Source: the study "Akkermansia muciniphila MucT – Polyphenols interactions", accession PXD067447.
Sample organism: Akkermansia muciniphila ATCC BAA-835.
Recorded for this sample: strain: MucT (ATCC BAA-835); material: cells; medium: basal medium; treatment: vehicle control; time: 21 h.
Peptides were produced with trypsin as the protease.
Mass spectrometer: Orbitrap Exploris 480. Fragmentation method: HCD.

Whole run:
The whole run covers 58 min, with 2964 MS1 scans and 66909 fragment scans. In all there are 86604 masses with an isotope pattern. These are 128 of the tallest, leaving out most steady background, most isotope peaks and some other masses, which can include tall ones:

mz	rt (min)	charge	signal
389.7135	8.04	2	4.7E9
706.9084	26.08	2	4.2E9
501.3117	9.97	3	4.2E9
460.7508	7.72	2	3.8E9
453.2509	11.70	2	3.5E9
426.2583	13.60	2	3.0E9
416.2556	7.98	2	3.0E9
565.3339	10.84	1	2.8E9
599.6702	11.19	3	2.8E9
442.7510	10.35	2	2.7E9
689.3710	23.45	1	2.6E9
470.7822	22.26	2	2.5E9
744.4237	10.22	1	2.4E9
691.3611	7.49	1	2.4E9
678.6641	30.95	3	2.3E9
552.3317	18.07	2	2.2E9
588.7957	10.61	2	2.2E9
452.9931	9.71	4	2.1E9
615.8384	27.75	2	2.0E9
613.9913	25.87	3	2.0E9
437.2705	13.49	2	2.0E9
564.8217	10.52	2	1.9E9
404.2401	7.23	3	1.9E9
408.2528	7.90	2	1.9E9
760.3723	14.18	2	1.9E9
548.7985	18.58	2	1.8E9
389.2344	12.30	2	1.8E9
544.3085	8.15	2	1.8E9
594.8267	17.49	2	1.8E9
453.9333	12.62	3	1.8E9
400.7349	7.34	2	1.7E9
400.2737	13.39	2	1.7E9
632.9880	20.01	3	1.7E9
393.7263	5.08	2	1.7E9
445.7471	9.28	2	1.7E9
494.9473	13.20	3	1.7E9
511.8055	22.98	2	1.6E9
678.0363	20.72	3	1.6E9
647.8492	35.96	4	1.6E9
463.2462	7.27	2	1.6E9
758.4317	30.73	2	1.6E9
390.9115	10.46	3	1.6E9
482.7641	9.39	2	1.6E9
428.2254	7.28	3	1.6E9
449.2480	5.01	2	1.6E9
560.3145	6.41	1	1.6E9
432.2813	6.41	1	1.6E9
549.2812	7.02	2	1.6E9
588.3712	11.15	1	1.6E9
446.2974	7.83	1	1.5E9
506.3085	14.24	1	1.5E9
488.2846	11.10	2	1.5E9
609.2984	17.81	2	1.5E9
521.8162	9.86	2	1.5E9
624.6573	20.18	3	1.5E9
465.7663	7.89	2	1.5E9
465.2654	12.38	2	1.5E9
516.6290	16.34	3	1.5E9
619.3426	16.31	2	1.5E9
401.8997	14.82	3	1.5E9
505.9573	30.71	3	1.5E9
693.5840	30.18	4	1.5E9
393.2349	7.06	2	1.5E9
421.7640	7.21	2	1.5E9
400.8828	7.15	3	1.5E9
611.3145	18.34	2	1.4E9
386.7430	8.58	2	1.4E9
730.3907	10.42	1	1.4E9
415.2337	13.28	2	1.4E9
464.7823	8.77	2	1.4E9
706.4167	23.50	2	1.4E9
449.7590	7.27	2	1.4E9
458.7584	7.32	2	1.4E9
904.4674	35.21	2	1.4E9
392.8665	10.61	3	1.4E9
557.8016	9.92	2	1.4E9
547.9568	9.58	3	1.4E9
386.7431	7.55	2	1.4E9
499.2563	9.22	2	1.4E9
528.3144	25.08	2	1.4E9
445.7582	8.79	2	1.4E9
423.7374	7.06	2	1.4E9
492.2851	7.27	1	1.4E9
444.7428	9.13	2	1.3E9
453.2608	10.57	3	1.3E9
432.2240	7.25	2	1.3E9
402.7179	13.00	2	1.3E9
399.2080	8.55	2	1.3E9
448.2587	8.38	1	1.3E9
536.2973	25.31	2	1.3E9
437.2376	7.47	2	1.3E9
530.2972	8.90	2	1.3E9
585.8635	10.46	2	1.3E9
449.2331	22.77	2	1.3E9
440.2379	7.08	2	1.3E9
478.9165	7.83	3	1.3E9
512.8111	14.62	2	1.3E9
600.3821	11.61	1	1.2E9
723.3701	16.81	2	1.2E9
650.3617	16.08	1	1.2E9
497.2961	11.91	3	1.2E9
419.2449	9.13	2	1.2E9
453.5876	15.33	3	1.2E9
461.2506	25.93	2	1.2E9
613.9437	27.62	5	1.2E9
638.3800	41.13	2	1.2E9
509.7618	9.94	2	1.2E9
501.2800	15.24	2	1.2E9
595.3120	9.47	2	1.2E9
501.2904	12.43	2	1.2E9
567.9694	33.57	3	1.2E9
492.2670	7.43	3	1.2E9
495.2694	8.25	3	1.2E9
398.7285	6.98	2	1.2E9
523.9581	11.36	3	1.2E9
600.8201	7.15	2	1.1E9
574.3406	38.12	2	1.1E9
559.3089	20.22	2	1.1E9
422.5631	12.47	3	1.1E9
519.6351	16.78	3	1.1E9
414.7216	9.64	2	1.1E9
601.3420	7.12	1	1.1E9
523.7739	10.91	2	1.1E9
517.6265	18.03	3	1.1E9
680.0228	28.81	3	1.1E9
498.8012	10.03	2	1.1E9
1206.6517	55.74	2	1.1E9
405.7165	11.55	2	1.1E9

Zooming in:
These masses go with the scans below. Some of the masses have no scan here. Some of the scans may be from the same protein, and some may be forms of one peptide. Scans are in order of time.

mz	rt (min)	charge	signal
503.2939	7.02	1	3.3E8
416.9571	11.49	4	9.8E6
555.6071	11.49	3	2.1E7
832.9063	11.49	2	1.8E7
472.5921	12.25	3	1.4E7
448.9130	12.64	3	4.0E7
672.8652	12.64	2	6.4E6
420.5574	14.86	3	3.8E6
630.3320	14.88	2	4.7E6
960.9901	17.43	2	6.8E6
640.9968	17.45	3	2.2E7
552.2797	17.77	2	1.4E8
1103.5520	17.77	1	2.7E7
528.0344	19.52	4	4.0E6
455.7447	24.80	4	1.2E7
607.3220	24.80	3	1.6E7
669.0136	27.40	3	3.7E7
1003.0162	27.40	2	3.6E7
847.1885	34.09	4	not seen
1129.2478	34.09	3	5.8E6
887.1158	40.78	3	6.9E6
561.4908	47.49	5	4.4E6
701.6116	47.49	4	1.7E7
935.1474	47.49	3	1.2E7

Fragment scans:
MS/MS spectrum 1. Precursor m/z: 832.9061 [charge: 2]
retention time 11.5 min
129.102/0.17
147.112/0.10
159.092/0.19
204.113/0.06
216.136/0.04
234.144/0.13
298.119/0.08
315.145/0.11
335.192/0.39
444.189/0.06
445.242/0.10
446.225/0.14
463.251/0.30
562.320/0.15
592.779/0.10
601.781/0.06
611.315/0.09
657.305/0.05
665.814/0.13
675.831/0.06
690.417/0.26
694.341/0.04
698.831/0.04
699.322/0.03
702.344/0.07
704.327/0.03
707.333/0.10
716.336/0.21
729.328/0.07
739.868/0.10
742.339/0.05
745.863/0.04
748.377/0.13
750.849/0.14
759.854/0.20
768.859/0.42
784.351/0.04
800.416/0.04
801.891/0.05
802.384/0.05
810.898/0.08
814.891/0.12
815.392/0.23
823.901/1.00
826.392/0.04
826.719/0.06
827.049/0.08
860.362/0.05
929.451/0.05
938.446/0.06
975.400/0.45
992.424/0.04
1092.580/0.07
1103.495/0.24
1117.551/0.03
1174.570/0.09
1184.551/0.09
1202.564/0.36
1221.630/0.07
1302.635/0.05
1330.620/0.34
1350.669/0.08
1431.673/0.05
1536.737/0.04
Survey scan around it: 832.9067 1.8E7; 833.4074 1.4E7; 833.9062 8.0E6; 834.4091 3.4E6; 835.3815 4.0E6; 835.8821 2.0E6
Call: WQEERMDKVQTSK
Conf.: 99%
Source protein: Alpha-2-macroglobulin domain protein (Amuc_1565, B2ULJ9)
Matched peaks: y1-H2O = 129.102 | y1 = 147.112 | immonium W = 159.092 | y2-H2O = 216.136 | y2 = 234.144 | b2-NH3 = 298.119 | b2 = 315.145 | y3 = 335.192 | b3 = 444.189 | y4-H2O = 445.242 | y4-NH3 = 446.225 | y4 = 463.251 | y5 = 562.320 | b9-H2O(2+) = 592.779 | b9(2+) = 601.781 | y10(2+) = 611.315 | b10-NH3(2+) = 657.305 | b10(2+) = 665.814 | y11(2+) = 675.831 | y6 = 690.417 | b11-H2O(2+) = 707.333 | b11(2+) = 716.336 | b5 = 729.328 | y12(2+) = 739.868 | b12-H2O(2+) = 750.849 | b12(2+) = 759.854 | parent-H2O(2+) = 823.901 | b6 = 860.362 | b7 = 975.400 | y9 = 1092.580 | b8 = 1103.495 | a9 = 1174.570 | b9-H2O = 1184.551 | b9 = 1202.564 | y10 = 1221.630 | b10 = 1330.620 | y11 = 1350.669 | b11 = 1431.673

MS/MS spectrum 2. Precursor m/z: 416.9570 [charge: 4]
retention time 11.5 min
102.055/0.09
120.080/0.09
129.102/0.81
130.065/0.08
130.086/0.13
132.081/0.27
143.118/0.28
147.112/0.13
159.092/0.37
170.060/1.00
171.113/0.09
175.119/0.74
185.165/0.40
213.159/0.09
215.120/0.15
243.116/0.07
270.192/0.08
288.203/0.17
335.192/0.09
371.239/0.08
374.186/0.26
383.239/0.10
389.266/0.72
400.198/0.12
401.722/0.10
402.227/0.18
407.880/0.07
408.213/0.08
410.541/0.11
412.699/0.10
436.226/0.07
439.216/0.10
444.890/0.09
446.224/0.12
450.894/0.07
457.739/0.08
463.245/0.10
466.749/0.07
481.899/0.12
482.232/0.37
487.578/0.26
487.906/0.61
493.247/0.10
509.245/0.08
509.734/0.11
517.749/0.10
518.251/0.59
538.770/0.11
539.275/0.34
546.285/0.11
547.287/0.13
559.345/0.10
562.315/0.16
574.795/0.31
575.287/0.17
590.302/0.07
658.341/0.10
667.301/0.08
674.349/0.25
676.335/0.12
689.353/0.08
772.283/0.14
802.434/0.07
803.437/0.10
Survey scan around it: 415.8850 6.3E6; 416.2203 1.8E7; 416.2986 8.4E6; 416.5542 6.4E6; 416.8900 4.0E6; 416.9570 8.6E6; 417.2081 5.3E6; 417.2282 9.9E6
The same neutral mass as scan 1, in a different charge state and at about the same time. Recurring here: scan 1's y1, y3, y4 and y5.
Call: WQEERMDKVQTSK
Conf.: 90%
Source protein: Alpha-2-macroglobulin domain protein (Amuc_1565, B2ULJ9)
Matched peaks: immonium E = 102.055 | y1-H2O = 129.102 | y1-NH3 = 130.086 | y1 = 147.112 | immonium W = 159.092 | y3 = 335.192 | y10(3+) = 407.880 | y10(3+)+i = 408.213 | parent-NH3(4+) = 412.699 | y4-NH3 = 446.224 | y11(3+) = 450.894 | y4 = 463.245 | y5 = 562.315

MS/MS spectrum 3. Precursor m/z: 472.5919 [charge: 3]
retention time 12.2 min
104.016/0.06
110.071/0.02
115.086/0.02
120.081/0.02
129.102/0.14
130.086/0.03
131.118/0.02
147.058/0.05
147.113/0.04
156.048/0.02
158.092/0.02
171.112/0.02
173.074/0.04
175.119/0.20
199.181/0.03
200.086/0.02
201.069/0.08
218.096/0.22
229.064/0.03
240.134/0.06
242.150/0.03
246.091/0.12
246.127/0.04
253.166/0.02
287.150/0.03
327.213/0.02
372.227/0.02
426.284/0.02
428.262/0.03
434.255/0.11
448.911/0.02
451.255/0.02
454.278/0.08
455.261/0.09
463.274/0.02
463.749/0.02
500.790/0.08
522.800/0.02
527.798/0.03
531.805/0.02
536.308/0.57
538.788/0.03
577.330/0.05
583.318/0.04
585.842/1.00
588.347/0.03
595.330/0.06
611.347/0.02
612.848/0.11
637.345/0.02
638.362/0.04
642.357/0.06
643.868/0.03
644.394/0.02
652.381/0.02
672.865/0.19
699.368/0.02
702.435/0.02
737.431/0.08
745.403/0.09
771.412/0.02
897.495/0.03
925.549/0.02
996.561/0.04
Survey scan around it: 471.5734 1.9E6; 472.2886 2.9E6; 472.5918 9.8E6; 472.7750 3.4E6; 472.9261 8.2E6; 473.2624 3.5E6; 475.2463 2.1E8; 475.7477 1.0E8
Call: AC(pam)VAVRPVDMKR
Conf.: 75%
Source protein: Alpha-2-macroglobulin domain protein (Amuc_1565, B2ULJ9), if the peptide is right
Matched peaks: y1-NH3 = 158.092 | internal VA = 171.112 | y1 = 175.119 | a2 = 218.096 | b2 = 246.091 | internal AVR = 327.213 | internal VAVR = 426.284 | y3 = 434.255 | y11(3+) = 448.911 | y7(2+) = 451.255 | y8(2+) = 500.790 | y9-NH3(2+) = 527.798 | y9(2+) = 536.308 | y10-NH3(2+) = 577.330 | y10(2+) = 585.842 | y11(2+) = 672.865 | y6 = 745.403

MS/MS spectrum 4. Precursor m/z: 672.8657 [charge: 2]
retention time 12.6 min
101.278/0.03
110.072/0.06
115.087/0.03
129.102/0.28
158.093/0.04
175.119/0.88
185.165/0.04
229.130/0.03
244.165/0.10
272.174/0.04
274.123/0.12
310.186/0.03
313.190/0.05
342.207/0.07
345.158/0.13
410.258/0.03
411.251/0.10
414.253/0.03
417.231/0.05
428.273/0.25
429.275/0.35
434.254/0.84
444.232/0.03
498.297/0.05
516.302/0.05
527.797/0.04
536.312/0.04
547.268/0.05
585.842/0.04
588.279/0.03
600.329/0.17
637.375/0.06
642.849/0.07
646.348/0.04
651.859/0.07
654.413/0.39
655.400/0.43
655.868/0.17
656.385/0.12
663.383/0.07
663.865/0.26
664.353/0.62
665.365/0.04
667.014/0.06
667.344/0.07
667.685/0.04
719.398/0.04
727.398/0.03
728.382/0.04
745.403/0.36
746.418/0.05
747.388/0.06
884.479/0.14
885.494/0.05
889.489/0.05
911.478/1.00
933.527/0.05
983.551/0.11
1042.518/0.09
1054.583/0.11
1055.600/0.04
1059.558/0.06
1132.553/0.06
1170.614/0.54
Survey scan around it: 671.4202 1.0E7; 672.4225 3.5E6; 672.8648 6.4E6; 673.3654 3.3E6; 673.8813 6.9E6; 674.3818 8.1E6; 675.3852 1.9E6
Call: ACVAVRPVDMKR
Conf.: 99%
Source protein: Alpha-2-macroglobulin domain protein (Amuc_1565, B2ULJ9)
Matched peaks: y1-NH3 = 158.093 | y1 = 175.119 | b3 = 274.123 | b4 = 345.158 | y3-NH3 = 417.231 | y3 = 434.254 | b5 = 444.232 | y9-NH3(2+) = 527.797 | y9(2+) = 536.312 | y10(2+) = 585.842 | b6 = 600.329 | parent-H2O(2+) = 663.865 | parent-NH3(2+) = 664.353 | y6-H2O = 727.398 | y6-NH3 = 728.382 | y6 = 745.403 | y7-NH3 = 884.479 | b9 = 911.478 | y8-NH3 = 983.551 | b10 = 1042.518 | y9-NH3 = 1054.583 | b11 = 1170.614

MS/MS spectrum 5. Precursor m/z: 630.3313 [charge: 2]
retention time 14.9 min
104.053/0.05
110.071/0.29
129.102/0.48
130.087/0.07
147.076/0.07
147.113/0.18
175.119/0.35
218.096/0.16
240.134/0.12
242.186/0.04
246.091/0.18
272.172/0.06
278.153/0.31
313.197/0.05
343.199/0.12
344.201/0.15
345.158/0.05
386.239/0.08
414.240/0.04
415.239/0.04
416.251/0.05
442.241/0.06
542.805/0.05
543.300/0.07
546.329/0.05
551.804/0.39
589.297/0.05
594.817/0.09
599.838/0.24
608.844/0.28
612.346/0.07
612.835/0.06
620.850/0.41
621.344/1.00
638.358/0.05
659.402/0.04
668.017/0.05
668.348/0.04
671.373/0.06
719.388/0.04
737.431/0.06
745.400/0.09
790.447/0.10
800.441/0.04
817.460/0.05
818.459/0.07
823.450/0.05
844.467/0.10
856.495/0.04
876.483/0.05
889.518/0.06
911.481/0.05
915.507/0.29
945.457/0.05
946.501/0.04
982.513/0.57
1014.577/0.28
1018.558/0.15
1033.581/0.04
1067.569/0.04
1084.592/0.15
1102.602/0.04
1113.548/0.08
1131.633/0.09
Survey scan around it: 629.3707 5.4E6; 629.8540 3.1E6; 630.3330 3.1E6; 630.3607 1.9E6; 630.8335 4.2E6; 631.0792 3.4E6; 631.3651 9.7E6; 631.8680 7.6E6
Call: AC(pam)VAVRPVDMK
Conf.: 90%
Source protein: Alpha-2-macroglobulin domain protein (Amuc_1565, B2ULJ9)
Matched peaks: immonium M = 104.053 | y1-H2O = 129.102 | y1-NH3 = 130.087 | y1 = 147.113 | a2 = 218.096 | b2 = 246.091 | y2 = 278.153 | b3 = 345.158 | y5 = 589.297 | y10(2+) = 594.817 | b6 = 671.373 | y6 = 745.400 | y7 = 844.467 | y8 = 915.507 | b9 = 982.513 | y9 = 1014.577 | b10 = 1113.548

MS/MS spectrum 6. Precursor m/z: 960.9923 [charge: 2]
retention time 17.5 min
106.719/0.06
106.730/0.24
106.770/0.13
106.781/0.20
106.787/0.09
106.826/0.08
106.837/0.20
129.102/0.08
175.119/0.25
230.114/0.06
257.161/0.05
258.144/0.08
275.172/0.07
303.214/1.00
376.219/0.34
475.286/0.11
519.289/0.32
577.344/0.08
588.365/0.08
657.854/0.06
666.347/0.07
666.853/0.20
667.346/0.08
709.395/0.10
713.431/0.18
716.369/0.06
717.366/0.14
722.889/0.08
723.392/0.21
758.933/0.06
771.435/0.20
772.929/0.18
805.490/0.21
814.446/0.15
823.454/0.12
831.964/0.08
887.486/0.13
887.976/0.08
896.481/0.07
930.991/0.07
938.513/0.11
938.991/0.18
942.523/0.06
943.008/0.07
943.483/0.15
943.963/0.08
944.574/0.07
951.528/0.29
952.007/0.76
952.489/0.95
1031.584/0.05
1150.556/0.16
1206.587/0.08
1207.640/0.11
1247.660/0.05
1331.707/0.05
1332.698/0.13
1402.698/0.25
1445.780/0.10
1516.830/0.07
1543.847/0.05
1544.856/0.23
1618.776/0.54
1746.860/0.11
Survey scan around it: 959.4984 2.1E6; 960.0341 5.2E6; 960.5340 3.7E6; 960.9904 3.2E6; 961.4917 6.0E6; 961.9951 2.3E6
Call: RIASITEPNGTFDTDKR
Conf.: 90%
Source protein: Alpha-2-macroglobulin domain protein (Amuc_1565, B2ULJ9)
Matched peaks: y1 = 175.119 | y2 = 303.214 | y4 = 519.289 | b7 = 771.435 | y10 = 1150.556 | b13 = 1402.698 | b15 = 1618.776 | b16 = 1746.860
Likely also present: RVVKTEPGYATELVTQK, 2+, precursor 960.03. Ions: y2 = 275.172 | y3 = 376.219 | y4 = 475.286 | b6 = 713.431 | b14 = 1543.847

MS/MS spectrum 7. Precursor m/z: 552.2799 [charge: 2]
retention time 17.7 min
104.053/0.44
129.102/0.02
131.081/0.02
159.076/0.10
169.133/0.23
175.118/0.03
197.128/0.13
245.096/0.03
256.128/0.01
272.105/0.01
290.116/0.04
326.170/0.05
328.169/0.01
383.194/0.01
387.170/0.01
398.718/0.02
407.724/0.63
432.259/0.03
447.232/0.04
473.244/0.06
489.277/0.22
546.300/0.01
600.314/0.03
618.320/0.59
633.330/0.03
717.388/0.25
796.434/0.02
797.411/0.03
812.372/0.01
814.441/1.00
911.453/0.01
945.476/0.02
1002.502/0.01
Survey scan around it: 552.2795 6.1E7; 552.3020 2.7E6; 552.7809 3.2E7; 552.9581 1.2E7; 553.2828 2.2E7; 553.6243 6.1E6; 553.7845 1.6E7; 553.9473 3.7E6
Call: TGMPVEGGSLR
Conf.: 99%
Source protein: Alpha-2-macroglobulin domain protein (Amuc_1565, B2ULJ9)
Matched peaks: immonium M = 104.053 | a2 = 131.081 | b2 = 159.076 | internal PV-CO = 169.133 | y1 = 175.118 | internal PV = 197.128 | b3-H2O = 272.105 | b3 = 290.116 | internal PVE = 326.170 | internal MPV = 328.169 | internal PVEG = 383.194 | b4 = 387.170 | y8-H2O(2+) = 398.718 | y8(2+) = 407.724 | y4 = 432.259 | y9(2+) = 473.244 | y5 = 489.277 | y6-H2O = 600.314 | y6 = 618.320 | y7 = 717.388 | y8-H2O = 796.434 | y8-NH3 = 797.411 | y8 = 814.441 | y9 = 945.476 | y10 = 1002.502
Likely also present: EKPQEAEVISVGTGGR, 3+, precursor 552.96. Ions: y5 = 447.232 | y6 = 546.300 | y7 = 633.330 | b7 = 812.372

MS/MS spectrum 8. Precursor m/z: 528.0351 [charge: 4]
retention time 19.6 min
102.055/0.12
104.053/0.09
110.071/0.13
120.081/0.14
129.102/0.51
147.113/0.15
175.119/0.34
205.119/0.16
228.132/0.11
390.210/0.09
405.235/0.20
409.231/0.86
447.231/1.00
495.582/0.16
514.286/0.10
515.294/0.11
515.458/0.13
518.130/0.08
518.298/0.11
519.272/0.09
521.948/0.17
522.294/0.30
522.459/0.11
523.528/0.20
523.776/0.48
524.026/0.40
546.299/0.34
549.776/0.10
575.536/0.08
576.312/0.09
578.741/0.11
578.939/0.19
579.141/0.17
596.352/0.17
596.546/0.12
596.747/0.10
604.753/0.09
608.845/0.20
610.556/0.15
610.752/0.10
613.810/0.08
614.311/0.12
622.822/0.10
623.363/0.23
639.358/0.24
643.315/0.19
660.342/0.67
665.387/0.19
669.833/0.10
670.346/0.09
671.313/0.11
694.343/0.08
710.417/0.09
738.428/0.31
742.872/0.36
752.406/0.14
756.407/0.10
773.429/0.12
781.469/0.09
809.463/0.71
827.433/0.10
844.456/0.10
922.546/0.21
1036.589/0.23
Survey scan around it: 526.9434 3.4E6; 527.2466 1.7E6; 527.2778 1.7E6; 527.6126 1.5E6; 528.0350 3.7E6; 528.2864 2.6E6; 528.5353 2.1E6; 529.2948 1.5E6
Call: QVKGITDKDGAMIETIPHR
Conf.: 90%
Source protein: Alpha-2-macroglobulin domain protein (Amuc_1565, B2ULJ9)
Matched peaks: immonium E = 102.055 | immonium M = 104.053 | immonium H = 110.071 | y1 = 175.119 | y3(2+) = 205.119 | b2 = 228.132 | y3 = 409.231 | parent-H2O(4+) = 523.528 | parent-NH3(4+) = 523.776 | parent-NH3(4+)+i = 524.026 | b12-H2O(2+) = 613.810 | b12-NH3(2+) = 614.311 | b12(2+) = 622.822 | y5 = 623.363 | y6 = 752.406
Likely also present: ANSRPIVALNVGSQR, 3+, precursor 527.97. Ions: y3 = 390.210 | y4 = 447.231 | y5 = 546.299 | b6 = 639.358 | y6 = 660.342 | b7 = 738.428 | y7 = 773.429 | b8 = 809.463 | b9 = 922.546 | b10 = 1036.589

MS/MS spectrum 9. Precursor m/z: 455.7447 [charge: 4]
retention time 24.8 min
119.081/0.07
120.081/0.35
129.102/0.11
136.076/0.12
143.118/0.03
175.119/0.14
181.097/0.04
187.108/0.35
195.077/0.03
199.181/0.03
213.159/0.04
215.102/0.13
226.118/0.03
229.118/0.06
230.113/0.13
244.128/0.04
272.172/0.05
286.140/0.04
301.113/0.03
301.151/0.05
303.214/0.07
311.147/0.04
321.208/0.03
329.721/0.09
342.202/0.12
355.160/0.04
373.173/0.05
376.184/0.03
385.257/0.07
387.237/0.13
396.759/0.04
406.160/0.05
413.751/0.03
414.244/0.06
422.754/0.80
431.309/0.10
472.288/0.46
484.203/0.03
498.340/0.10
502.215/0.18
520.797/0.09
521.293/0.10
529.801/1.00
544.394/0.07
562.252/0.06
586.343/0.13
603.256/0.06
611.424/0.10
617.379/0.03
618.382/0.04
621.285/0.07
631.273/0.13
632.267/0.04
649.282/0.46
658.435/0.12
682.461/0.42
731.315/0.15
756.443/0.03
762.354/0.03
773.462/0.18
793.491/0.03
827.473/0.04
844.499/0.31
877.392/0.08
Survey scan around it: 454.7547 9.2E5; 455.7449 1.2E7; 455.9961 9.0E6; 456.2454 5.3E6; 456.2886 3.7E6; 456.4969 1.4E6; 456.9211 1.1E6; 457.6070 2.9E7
Call: DKEEFLDVADNLKKR
Conf.: 99%
Source protein: Alpha-2-macroglobulin domain protein (Amuc_1565, B2ULJ9)
Matched peaks: immonium F = 120.081 | y1 = 175.119 | internal DV-CO = 187.108 | internal DV = 215.102 | b2-H2O = 226.118 | internal LD = 229.118 | b2 = 244.128 | internal DVA = 286.140 | internal ADN = 301.113 | y2 = 303.214 | y5-NH3(2+) = 321.208 | y5(2+) = 329.721 | b3-H2O = 355.160 | b3 = 373.173 | internal FLD = 376.184 | y6(2+) = 387.237 | internal EEF = 406.160 | y7-H2O(2+) = 413.751 | y7-NH3(2+) = 414.244 | y7(2+) = 422.754 | y3 = 431.309 | y8(2+) = 472.288 | b4-H2O = 484.203 | b4 = 502.215 | y9-H2O(2+) = 520.797 | y9-NH3(2+) = 521.293 | y9(2+) = 529.801 | y4 = 544.394 | y10(2+) = 586.343 | a5 = 621.285 | b5-H2O = 631.273 | b5 = 649.282 | y5 = 658.435 | y6-NH3 = 756.443 | y6 = 773.462 | y7-NH3 = 827.473 | y7 = 844.499 | b7 = 877.392
Likely also present: TQAILPLR, 2+, precursor 456.29. Ions: b2 = 230.113 | b3 = 301.151 | y3 = 385.257 | y4 = 498.340 | y5 = 611.424 | y6 = 682.461

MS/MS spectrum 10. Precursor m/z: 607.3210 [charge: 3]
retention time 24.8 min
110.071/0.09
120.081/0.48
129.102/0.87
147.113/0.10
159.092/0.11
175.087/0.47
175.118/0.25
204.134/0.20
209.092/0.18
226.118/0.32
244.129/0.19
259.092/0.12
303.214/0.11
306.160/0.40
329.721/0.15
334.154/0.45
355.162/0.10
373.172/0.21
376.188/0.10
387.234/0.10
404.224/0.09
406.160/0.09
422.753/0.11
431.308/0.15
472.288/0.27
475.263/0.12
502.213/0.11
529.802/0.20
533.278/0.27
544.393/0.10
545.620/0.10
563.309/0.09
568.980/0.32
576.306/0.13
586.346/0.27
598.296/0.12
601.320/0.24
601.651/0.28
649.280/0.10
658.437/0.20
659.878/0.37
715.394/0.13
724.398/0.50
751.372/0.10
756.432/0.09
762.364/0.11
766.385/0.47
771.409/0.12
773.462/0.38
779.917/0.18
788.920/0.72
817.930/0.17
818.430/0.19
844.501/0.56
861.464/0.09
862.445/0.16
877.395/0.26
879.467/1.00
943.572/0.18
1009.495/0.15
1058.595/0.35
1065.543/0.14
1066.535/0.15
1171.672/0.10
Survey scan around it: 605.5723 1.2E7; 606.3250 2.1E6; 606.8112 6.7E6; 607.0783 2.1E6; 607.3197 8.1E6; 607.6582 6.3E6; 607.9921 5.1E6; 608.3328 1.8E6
The same neutral mass as scan 9, at another charge and at about the same time. Recurring here: scan 9's y5(2+), y6, y6(2+), y7, y7(2+), y8(2+), y9(2+) and y10(2+).
Call: DKEEFLDVADNLKKR
Conf.: 99%
Source protein: Alpha-2-macroglobulin domain protein (Amuc_1565, B2ULJ9)
Matched peaks: immonium F = 120.081 | y1 = 175.118 | b2-H2O = 226.118 | b2 = 244.129 | internal EE = 259.092 | y2 = 303.214 | y5(2+) = 329.721 | b3-H2O = 355.162 | b3 = 373.172 | internal FLD = 376.188 | y6(2+) = 387.234 | internal EEF = 406.160 | y7(2+) = 422.753 | y3 = 431.308 | y8(2+) = 472.288 | b4 = 502.213 | y9(2+) = 529.802 | y4 = 544.393 | y14(3+) = 568.980 | y10(2+) = 586.346 | parent-H2O(3+) = 601.320 | parent-NH3(3+) = 601.651 | b5 = 649.280 | y5 = 658.437 | y11(2+) = 659.878 | y12-H2O(2+) = 715.394 | y12(2+) = 724.398 | y6-NH3 = 756.432 | b6 = 762.364 | y6 = 773.462 | y13-H2O(2+) = 779.917 | y13(2+) = 788.920 | y7 = 844.501 | b7 = 877.395 | y8 = 943.572 | y9 = 1058.595 | y10 = 1171.672
Likely also present: FWLYRNEGK, 2+, precursor 606.81. Ions: y1 = 147.113 | y2 = 204.134 | b2 = 334.154 | y6 = 766.385 | y7 = 879.467 | b7 = 1009.495 | y8 = 1065.543

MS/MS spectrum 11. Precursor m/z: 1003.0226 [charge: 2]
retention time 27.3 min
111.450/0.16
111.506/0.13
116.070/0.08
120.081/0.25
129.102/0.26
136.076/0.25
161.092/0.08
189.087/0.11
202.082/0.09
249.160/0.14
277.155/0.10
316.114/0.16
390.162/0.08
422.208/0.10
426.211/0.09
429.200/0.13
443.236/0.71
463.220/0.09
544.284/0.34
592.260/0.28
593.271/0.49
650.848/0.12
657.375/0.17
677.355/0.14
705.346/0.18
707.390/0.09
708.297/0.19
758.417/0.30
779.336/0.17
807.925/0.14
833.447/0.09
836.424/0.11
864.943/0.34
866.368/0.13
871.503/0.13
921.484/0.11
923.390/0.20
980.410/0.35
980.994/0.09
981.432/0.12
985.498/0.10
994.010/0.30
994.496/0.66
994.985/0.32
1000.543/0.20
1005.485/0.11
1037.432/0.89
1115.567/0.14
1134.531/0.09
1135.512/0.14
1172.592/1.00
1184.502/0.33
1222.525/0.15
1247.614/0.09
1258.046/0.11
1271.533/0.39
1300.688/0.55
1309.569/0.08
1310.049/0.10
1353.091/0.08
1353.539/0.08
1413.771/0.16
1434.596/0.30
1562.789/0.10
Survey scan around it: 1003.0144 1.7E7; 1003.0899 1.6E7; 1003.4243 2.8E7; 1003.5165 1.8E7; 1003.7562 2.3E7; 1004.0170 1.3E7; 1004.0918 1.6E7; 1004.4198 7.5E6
Call: YLGEEIKGDEITLTPGNR
Conf.: 90%
Source protein: Alpha-2-macroglobulin domain protein (Amuc_1565, B2ULJ9)
Matched peaks: immonium Y = 136.076 | a2 = 249.160 | b2 = 277.155 | internal GEE = 316.114 | y4-NH3 = 426.211 | internal LGEE = 429.200 | y4 = 443.236 | b4 = 463.220 | y5 = 544.284 | b5 = 592.260 | y12(2+) = 650.848 | y6 = 657.375 | a6 = 677.355 | b6 = 705.346 | y13(2+) = 707.390 | y7 = 758.417 | b7 = 833.447 | y15(2+) = 836.424 | y16(2+) = 864.943 | y8 = 871.503 | y17(2+) = 921.484 | parent-H2O(2+) = 994.010 | parent-NH3(2+) = 994.496 | y9 = 1000.543 | b9 = 1005.485 | y10 = 1115.567 | b10 = 1134.531 | y11 = 1172.592 | b11 = 1247.614 | y12 = 1300.688 | y13 = 1413.771 | b14 = 1562.789

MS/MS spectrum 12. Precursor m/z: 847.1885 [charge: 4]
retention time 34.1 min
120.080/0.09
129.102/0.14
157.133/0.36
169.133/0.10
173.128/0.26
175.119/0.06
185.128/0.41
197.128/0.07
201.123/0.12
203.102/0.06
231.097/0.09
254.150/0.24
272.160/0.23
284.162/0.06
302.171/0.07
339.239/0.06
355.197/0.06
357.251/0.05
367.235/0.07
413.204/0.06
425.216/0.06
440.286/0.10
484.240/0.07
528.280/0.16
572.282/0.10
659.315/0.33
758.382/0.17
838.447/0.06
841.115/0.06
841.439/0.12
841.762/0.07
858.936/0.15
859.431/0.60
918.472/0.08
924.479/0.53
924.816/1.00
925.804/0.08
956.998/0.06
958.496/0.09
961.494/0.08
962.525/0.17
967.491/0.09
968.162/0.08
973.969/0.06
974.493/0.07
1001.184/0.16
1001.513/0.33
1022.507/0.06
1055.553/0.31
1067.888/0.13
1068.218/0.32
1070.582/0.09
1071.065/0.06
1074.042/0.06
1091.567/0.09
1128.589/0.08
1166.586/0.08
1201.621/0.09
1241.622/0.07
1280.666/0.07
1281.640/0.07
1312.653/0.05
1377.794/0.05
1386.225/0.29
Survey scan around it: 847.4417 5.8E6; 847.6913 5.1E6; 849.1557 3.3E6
Call: IASITEPNGTFDTDKRTLLAGEPVTVSFSYR
Conf.: 99%
Source protein: Alpha-2-macroglobulin domain protein (Amuc_1565, B2ULJ9)
Matched peaks: immonium F = 120.080 | a2 = 157.133 | internal PV-CO = 169.133 | internal SI-CO = 173.128 | y1 = 175.119 | b2 = 185.128 | internal PV = 197.128 | internal SI = 201.123 | internal TE-CO = 203.102 | internal TE = 231.097 | b3-H2O = 254.150 | b3 = 272.160 | internal SIT-H2O = 284.162 | internal SIT = 302.171 | b4-H2O = 367.235 | y3 = 425.216 | y9(2+) = 528.280 | y4 = 572.282 | y5 = 659.315 | y6 = 758.382 | y7 = 859.431 | y25(3+) = 924.479 | y25(3+)+i = 924.816 | y8 = 958.496 | y17(2+) = 962.525 | y26(3+) = 967.491 | y27(3+) = 1001.184 | y27(3+)+i = 1001.513 | y9 = 1055.553 | y29(3+) = 1067.888 | y29(3+)+i = 1068.218 | y19(2+) = 1070.582 | y30(3+) = 1091.567 | y10-H2O = 1166.586 | y21(2+) = 1201.621 | y11 = 1241.622 | y23(2+) = 1280.666 | y12 = 1312.653 | y25(2+) = 1386.225

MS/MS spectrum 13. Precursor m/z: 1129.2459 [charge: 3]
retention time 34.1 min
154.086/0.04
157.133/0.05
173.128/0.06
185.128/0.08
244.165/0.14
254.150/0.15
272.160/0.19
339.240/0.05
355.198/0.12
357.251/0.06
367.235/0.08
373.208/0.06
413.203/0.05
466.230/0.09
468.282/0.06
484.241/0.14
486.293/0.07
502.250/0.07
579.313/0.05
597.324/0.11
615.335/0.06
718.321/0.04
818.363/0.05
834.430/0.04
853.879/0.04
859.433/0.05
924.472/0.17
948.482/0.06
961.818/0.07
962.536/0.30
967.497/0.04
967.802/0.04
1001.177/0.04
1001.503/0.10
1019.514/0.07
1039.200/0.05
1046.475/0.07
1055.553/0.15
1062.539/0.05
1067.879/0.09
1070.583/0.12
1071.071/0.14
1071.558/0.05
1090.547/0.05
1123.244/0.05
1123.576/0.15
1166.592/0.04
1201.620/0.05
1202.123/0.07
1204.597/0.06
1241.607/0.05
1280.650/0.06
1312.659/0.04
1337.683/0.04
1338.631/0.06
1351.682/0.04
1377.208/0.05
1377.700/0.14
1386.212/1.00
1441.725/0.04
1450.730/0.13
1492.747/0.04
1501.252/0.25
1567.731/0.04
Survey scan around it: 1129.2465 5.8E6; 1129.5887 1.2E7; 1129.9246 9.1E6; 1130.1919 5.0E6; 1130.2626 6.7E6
The same neutral mass as scan 12, at another charge and at about the same time. Shared peaks include that scan's y11, y12, y17(2+), y19(2+), y21(2+), y23(2+), y25(2+) and y29(3+).
Call: IASITEPNGTFDTDKRTLLAGEPVTVSFSYR
Conf.: 99%
Source protein: Alpha-2-macroglobulin domain protein (Amuc_1565, B2ULJ9)
Matched peaks: a2 = 157.133 | b2 = 185.128 | a3 = 244.165 | b3-H2O = 254.150 | b3 = 272.160 | b4-H2O = 367.235 | b5-H2O = 468.282 | b5 = 486.293 | b6-H2O = 597.324 | b6 = 615.335 | y7 = 859.433 | b17(2+) = 924.472 | y17(2+) = 962.536 | y9 = 1055.553 | y29(3+) = 1067.879 | y19(2+) = 1070.583 | parent-H2O(3+) = 1123.244 | parent-NH3(3+) = 1123.576 | y10-H2O = 1166.592 | y21(2+) = 1201.620 | y21(2+)+i = 1202.123 | y11 = 1241.607 | y23(2+) = 1280.650 | y12 = 1312.659 | y24(2+) = 1337.683 | y25-H2O(2+) = 1377.208 | y25-NH3(2+) = 1377.700 | y25(2+) = 1386.212 | y26-H2O(2+) = 1441.725 | y26(2+) = 1450.730 | y27-NH3(2+) = 1492.747 | y27(2+) = 1501.252
Likely also present: TAENANKTDTPEYAEAIDTFNAANGYQLEPK, 3+, precursor 1129.53. Ions: y3 = 373.208 | y8 = 948.482 | y9 = 1019.514 | b10 = 1046.475 | y11 = 1204.597

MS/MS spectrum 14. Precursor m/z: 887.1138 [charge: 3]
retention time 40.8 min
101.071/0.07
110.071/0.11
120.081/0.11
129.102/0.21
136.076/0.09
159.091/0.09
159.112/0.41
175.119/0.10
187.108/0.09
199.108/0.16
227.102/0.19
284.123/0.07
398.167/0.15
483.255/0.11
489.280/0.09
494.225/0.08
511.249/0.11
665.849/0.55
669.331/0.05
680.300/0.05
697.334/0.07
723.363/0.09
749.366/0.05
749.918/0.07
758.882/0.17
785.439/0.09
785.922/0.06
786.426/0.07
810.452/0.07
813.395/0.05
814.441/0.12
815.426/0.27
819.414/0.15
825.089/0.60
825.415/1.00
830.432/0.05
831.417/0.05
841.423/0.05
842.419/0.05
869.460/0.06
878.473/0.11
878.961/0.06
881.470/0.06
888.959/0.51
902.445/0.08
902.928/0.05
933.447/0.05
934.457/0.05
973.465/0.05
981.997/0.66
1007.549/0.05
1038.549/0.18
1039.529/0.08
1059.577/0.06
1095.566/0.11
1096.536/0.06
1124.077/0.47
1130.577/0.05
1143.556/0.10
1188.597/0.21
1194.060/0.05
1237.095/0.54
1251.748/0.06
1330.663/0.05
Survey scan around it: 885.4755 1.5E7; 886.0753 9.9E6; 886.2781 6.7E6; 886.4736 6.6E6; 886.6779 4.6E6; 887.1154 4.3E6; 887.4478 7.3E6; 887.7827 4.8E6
Against scan 7, this peptide measures about 1555.77 Da heavier. Recurring here: scan 7's y1, y5 and y8.
Call: SVPEGNLWFLADARTGMPVEGGSLR
Conf.: 99%
Source protein: Alpha-2-macroglobulin domain protein (Amuc_1565, B2ULJ9)
Matched peaks: immonium F = 120.081 | immonium W = 159.091 | a2 = 159.112 | y1 = 175.119 | b2 = 187.108 | internal PE-CO = 199.108 | internal PE = 227.102 | internal PEG = 284.123 | internal PEGN = 398.167 | y5 = 489.280 | internal PEGNL = 511.249 | y13(2+) = 665.849 | internal PEGNLW = 697.334 | y14(2+) = 723.363 | y15(2+) = 758.882 | y8 = 814.441 | y16(2+) = 815.426 | y23(3+) = 825.089 | y17(2+) = 888.959 | y18(2+) = 981.997 | y19(2+) = 1038.549 | y20(2+) = 1095.566 | y21(2+) = 1124.077 | y22(2+) = 1188.597

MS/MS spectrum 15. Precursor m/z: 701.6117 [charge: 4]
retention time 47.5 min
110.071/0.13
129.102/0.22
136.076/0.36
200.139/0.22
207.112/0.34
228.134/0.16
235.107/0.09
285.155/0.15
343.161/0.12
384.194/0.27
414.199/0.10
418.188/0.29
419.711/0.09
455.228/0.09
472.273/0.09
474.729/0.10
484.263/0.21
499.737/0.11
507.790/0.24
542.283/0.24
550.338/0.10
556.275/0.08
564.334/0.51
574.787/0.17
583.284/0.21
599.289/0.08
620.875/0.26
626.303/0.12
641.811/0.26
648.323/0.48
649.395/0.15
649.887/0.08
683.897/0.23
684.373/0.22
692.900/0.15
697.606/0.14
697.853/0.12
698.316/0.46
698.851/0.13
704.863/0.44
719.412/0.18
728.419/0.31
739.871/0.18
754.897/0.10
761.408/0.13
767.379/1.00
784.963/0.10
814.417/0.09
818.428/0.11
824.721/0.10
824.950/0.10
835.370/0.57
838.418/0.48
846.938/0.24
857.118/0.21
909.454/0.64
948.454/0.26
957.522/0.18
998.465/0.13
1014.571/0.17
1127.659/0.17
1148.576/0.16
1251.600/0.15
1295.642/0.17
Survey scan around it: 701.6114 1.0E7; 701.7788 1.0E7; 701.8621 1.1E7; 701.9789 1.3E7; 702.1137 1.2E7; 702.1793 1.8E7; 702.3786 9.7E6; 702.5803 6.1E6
Call: AYKDRYSNLGNLLFSLLHDSSYAR
Conf.: 99%
Source protein: Alpha-2-macroglobulin domain protein (Amuc_1565, B2ULJ9)
Matched peaks: immonium H = 110.071 | immonium Y = 136.076 | internal NL-CO = 200.139 | a2 = 207.112 | internal NL = 228.134 | b2 = 235.107 | internal NLG = 285.155 | y7(2+) = 418.188 | y8(2+) = 474.729 | b8(2+) = 499.737 | b9(2+) = 556.275 | y10(2+) = 574.787 | y5 = 583.284 | b11(2+) = 641.811 | y11(2+) = 648.323 | y6 = 698.316 | y12(2+) = 704.863 | b13(2+) = 754.897 | y13(2+) = 761.408 | y21(3+) = 814.417 | y14(2+) = 818.428 | y7 = 835.370 | y15-NH3(2+) = 838.418 | y15(2+) = 846.938 | y22(3+) = 857.118 | y8 = 948.454 | b8 = 998.465 | y10 = 1148.576 | y11 = 1295.642

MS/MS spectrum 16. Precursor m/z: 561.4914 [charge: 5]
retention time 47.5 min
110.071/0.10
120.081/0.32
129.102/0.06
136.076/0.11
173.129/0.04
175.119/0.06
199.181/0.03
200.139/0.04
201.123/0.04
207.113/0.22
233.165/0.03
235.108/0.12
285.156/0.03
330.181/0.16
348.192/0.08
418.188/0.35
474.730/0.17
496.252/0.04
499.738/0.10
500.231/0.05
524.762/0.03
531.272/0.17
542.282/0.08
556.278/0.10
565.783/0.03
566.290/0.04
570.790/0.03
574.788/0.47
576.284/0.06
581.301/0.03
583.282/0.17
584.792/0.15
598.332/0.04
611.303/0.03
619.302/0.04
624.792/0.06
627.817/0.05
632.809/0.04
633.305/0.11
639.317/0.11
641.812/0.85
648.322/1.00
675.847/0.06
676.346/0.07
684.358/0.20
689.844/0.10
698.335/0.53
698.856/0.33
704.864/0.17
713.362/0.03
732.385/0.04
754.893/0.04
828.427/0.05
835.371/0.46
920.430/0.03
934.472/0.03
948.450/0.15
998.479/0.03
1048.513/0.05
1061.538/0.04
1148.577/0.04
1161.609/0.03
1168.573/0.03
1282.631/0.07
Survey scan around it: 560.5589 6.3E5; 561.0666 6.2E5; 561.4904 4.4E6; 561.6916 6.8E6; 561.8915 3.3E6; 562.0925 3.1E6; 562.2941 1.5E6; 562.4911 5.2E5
Same neutral mass as scan 15, in a different charge state and at about the same time. Recurring here: scan 15's y7, y7(2+), y8, y8(2+), y10, y10(2+), y11(2+) and y12(2+).
Call: AYKDRYSNLGNLLFSLLHDSSYAR
Conf.: 99%
Source protein: Alpha-2-macroglobulin domain protein (Amuc_1565, B2ULJ9)
Matched peaks: immonium H = 110.071 | immonium F = 120.081 | immonium Y = 136.076 | internal SL-CO = 173.129 | y1 = 175.119 | internal SL = 201.123 | a2 = 207.113 | b2 = 235.108 | internal NLG = 285.156 | internal LFS-H2O = 330.181 | internal LFS = 348.192 | y7(2+) = 418.188 | y8(2+) = 474.730 | y4 = 496.252 | b8(2+) = 499.738 | y9(2+) = 531.272 | b9(2+) = 556.278 | y10-H2O(2+) = 565.783 | y10(2+) = 574.788 | b10-NH3(2+) = 576.284 | y5 = 583.282 | b10(2+) = 584.792 | b11-H2O(2+) = 632.809 | b11-NH3(2+) = 633.305 | y11-H2O(2+) = 639.317 | b11(2+) = 641.812 | y11(2+) = 648.322 | b12-NH3(2+) = 689.844 | y12(2+) = 704.864 | b13(2+) = 754.893 | b14(2+) = 828.427 | y7 = 835.371 | y8 = 948.450 | b8 = 998.479 | y9 = 1061.538 | y10 = 1148.577 | b10 = 1168.573 | b11 = 1282.631

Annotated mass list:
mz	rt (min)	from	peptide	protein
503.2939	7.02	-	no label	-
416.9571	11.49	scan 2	WQEERMDKVQTSK	Alpha-2-macroglobulin domain protein (B2ULJ9)
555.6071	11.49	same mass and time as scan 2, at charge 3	WQEERMDKVQTSK	Alpha-2-macroglobulin domain protein (B2ULJ9)
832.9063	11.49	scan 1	WQEERMDKVQTSK	Alpha-2-macroglobulin domain protein (B2ULJ9)
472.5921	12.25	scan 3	AC(pam)VAVRPVDMKR (uncertain)	Alpha-2-macroglobulin domain protein (B2ULJ9), if the peptide is right
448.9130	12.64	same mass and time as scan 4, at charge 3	ACVAVRPVDMKR	Alpha-2-macroglobulin domain protein (B2ULJ9)
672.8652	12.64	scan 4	ACVAVRPVDMKR	Alpha-2-macroglobulin domain protein (B2ULJ9)
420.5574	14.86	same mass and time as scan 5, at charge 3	AC(pam)VAVRPVDMK	Alpha-2-macroglobulin domain protein (B2ULJ9)
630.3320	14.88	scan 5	AC(pam)VAVRPVDMK	Alpha-2-macroglobulin domain protein (B2ULJ9)
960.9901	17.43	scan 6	RIASITEPNGTFDTDKR	Alpha-2-macroglobulin domain protein (B2ULJ9)
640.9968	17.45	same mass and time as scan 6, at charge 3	RIASITEPNGTFDTDKR	Alpha-2-macroglobulin domain protein (B2ULJ9)
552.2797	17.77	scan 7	TGMPVEGGSLR	Alpha-2-macroglobulin domain protein (B2ULJ9)
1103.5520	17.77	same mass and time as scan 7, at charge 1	TGMPVEGGSLR	Alpha-2-macroglobulin domain protein (B2ULJ9)
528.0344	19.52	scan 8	QVKGITDKDGAMIETIPHR	Alpha-2-macroglobulin domain protein (B2ULJ9)
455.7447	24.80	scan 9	DKEEFLDVADNLKKR	Alpha-2-macroglobulin domain protein (B2ULJ9)
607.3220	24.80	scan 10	DKEEFLDVADNLKKR	Alpha-2-macroglobulin domain protein (B2ULJ9)
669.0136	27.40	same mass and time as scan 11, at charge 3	YLGEEIKGDEITLTPGNR	Alpha-2-macroglobulin domain protein (B2ULJ9)
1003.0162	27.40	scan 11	YLGEEIKGDEITLTPGNR	Alpha-2-macroglobulin domain protein (B2ULJ9)
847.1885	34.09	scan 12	IASITEPNGTFDTDKRTLLAGEPVTVSFSYR	Alpha-2-macroglobulin domain protein (B2ULJ9)
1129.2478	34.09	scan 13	IASITEPNGTFDTDKRTLLAGEPVTVSFSYR	Alpha-2-macroglobulin domain protein (B2ULJ9)
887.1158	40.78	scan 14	SVPEGNLWFLADARTGMPVEGGSLR	Alpha-2-macroglobulin domain protein (B2ULJ9)
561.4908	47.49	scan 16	AYKDRYSNLGNLLFSLLHDSSYAR	Alpha-2-macroglobulin domain protein (B2ULJ9)
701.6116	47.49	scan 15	AYKDRYSNLGNLLFSLLHDSSYAR	Alpha-2-macroglobulin domain protein (B2ULJ9)
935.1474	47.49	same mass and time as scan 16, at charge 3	AYKDRYSNLGNLLFSLLHDSSYAR	Alpha-2-macroglobulin domain protein (B2ULJ9)

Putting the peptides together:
- Scans 1, 2, 4, 5, 6, 7, 8, 9, 10, 11, 12, 13, 14, 15 and 16: 11 peptides of Alpha-2-macroglobulin domain protein (Amuc_1565, B2ULJ9). These scans cover residues 417-462, 467-491, 496-537, 582-606 and 620-638 of its 2125 residues. Scan 3 may belong here too.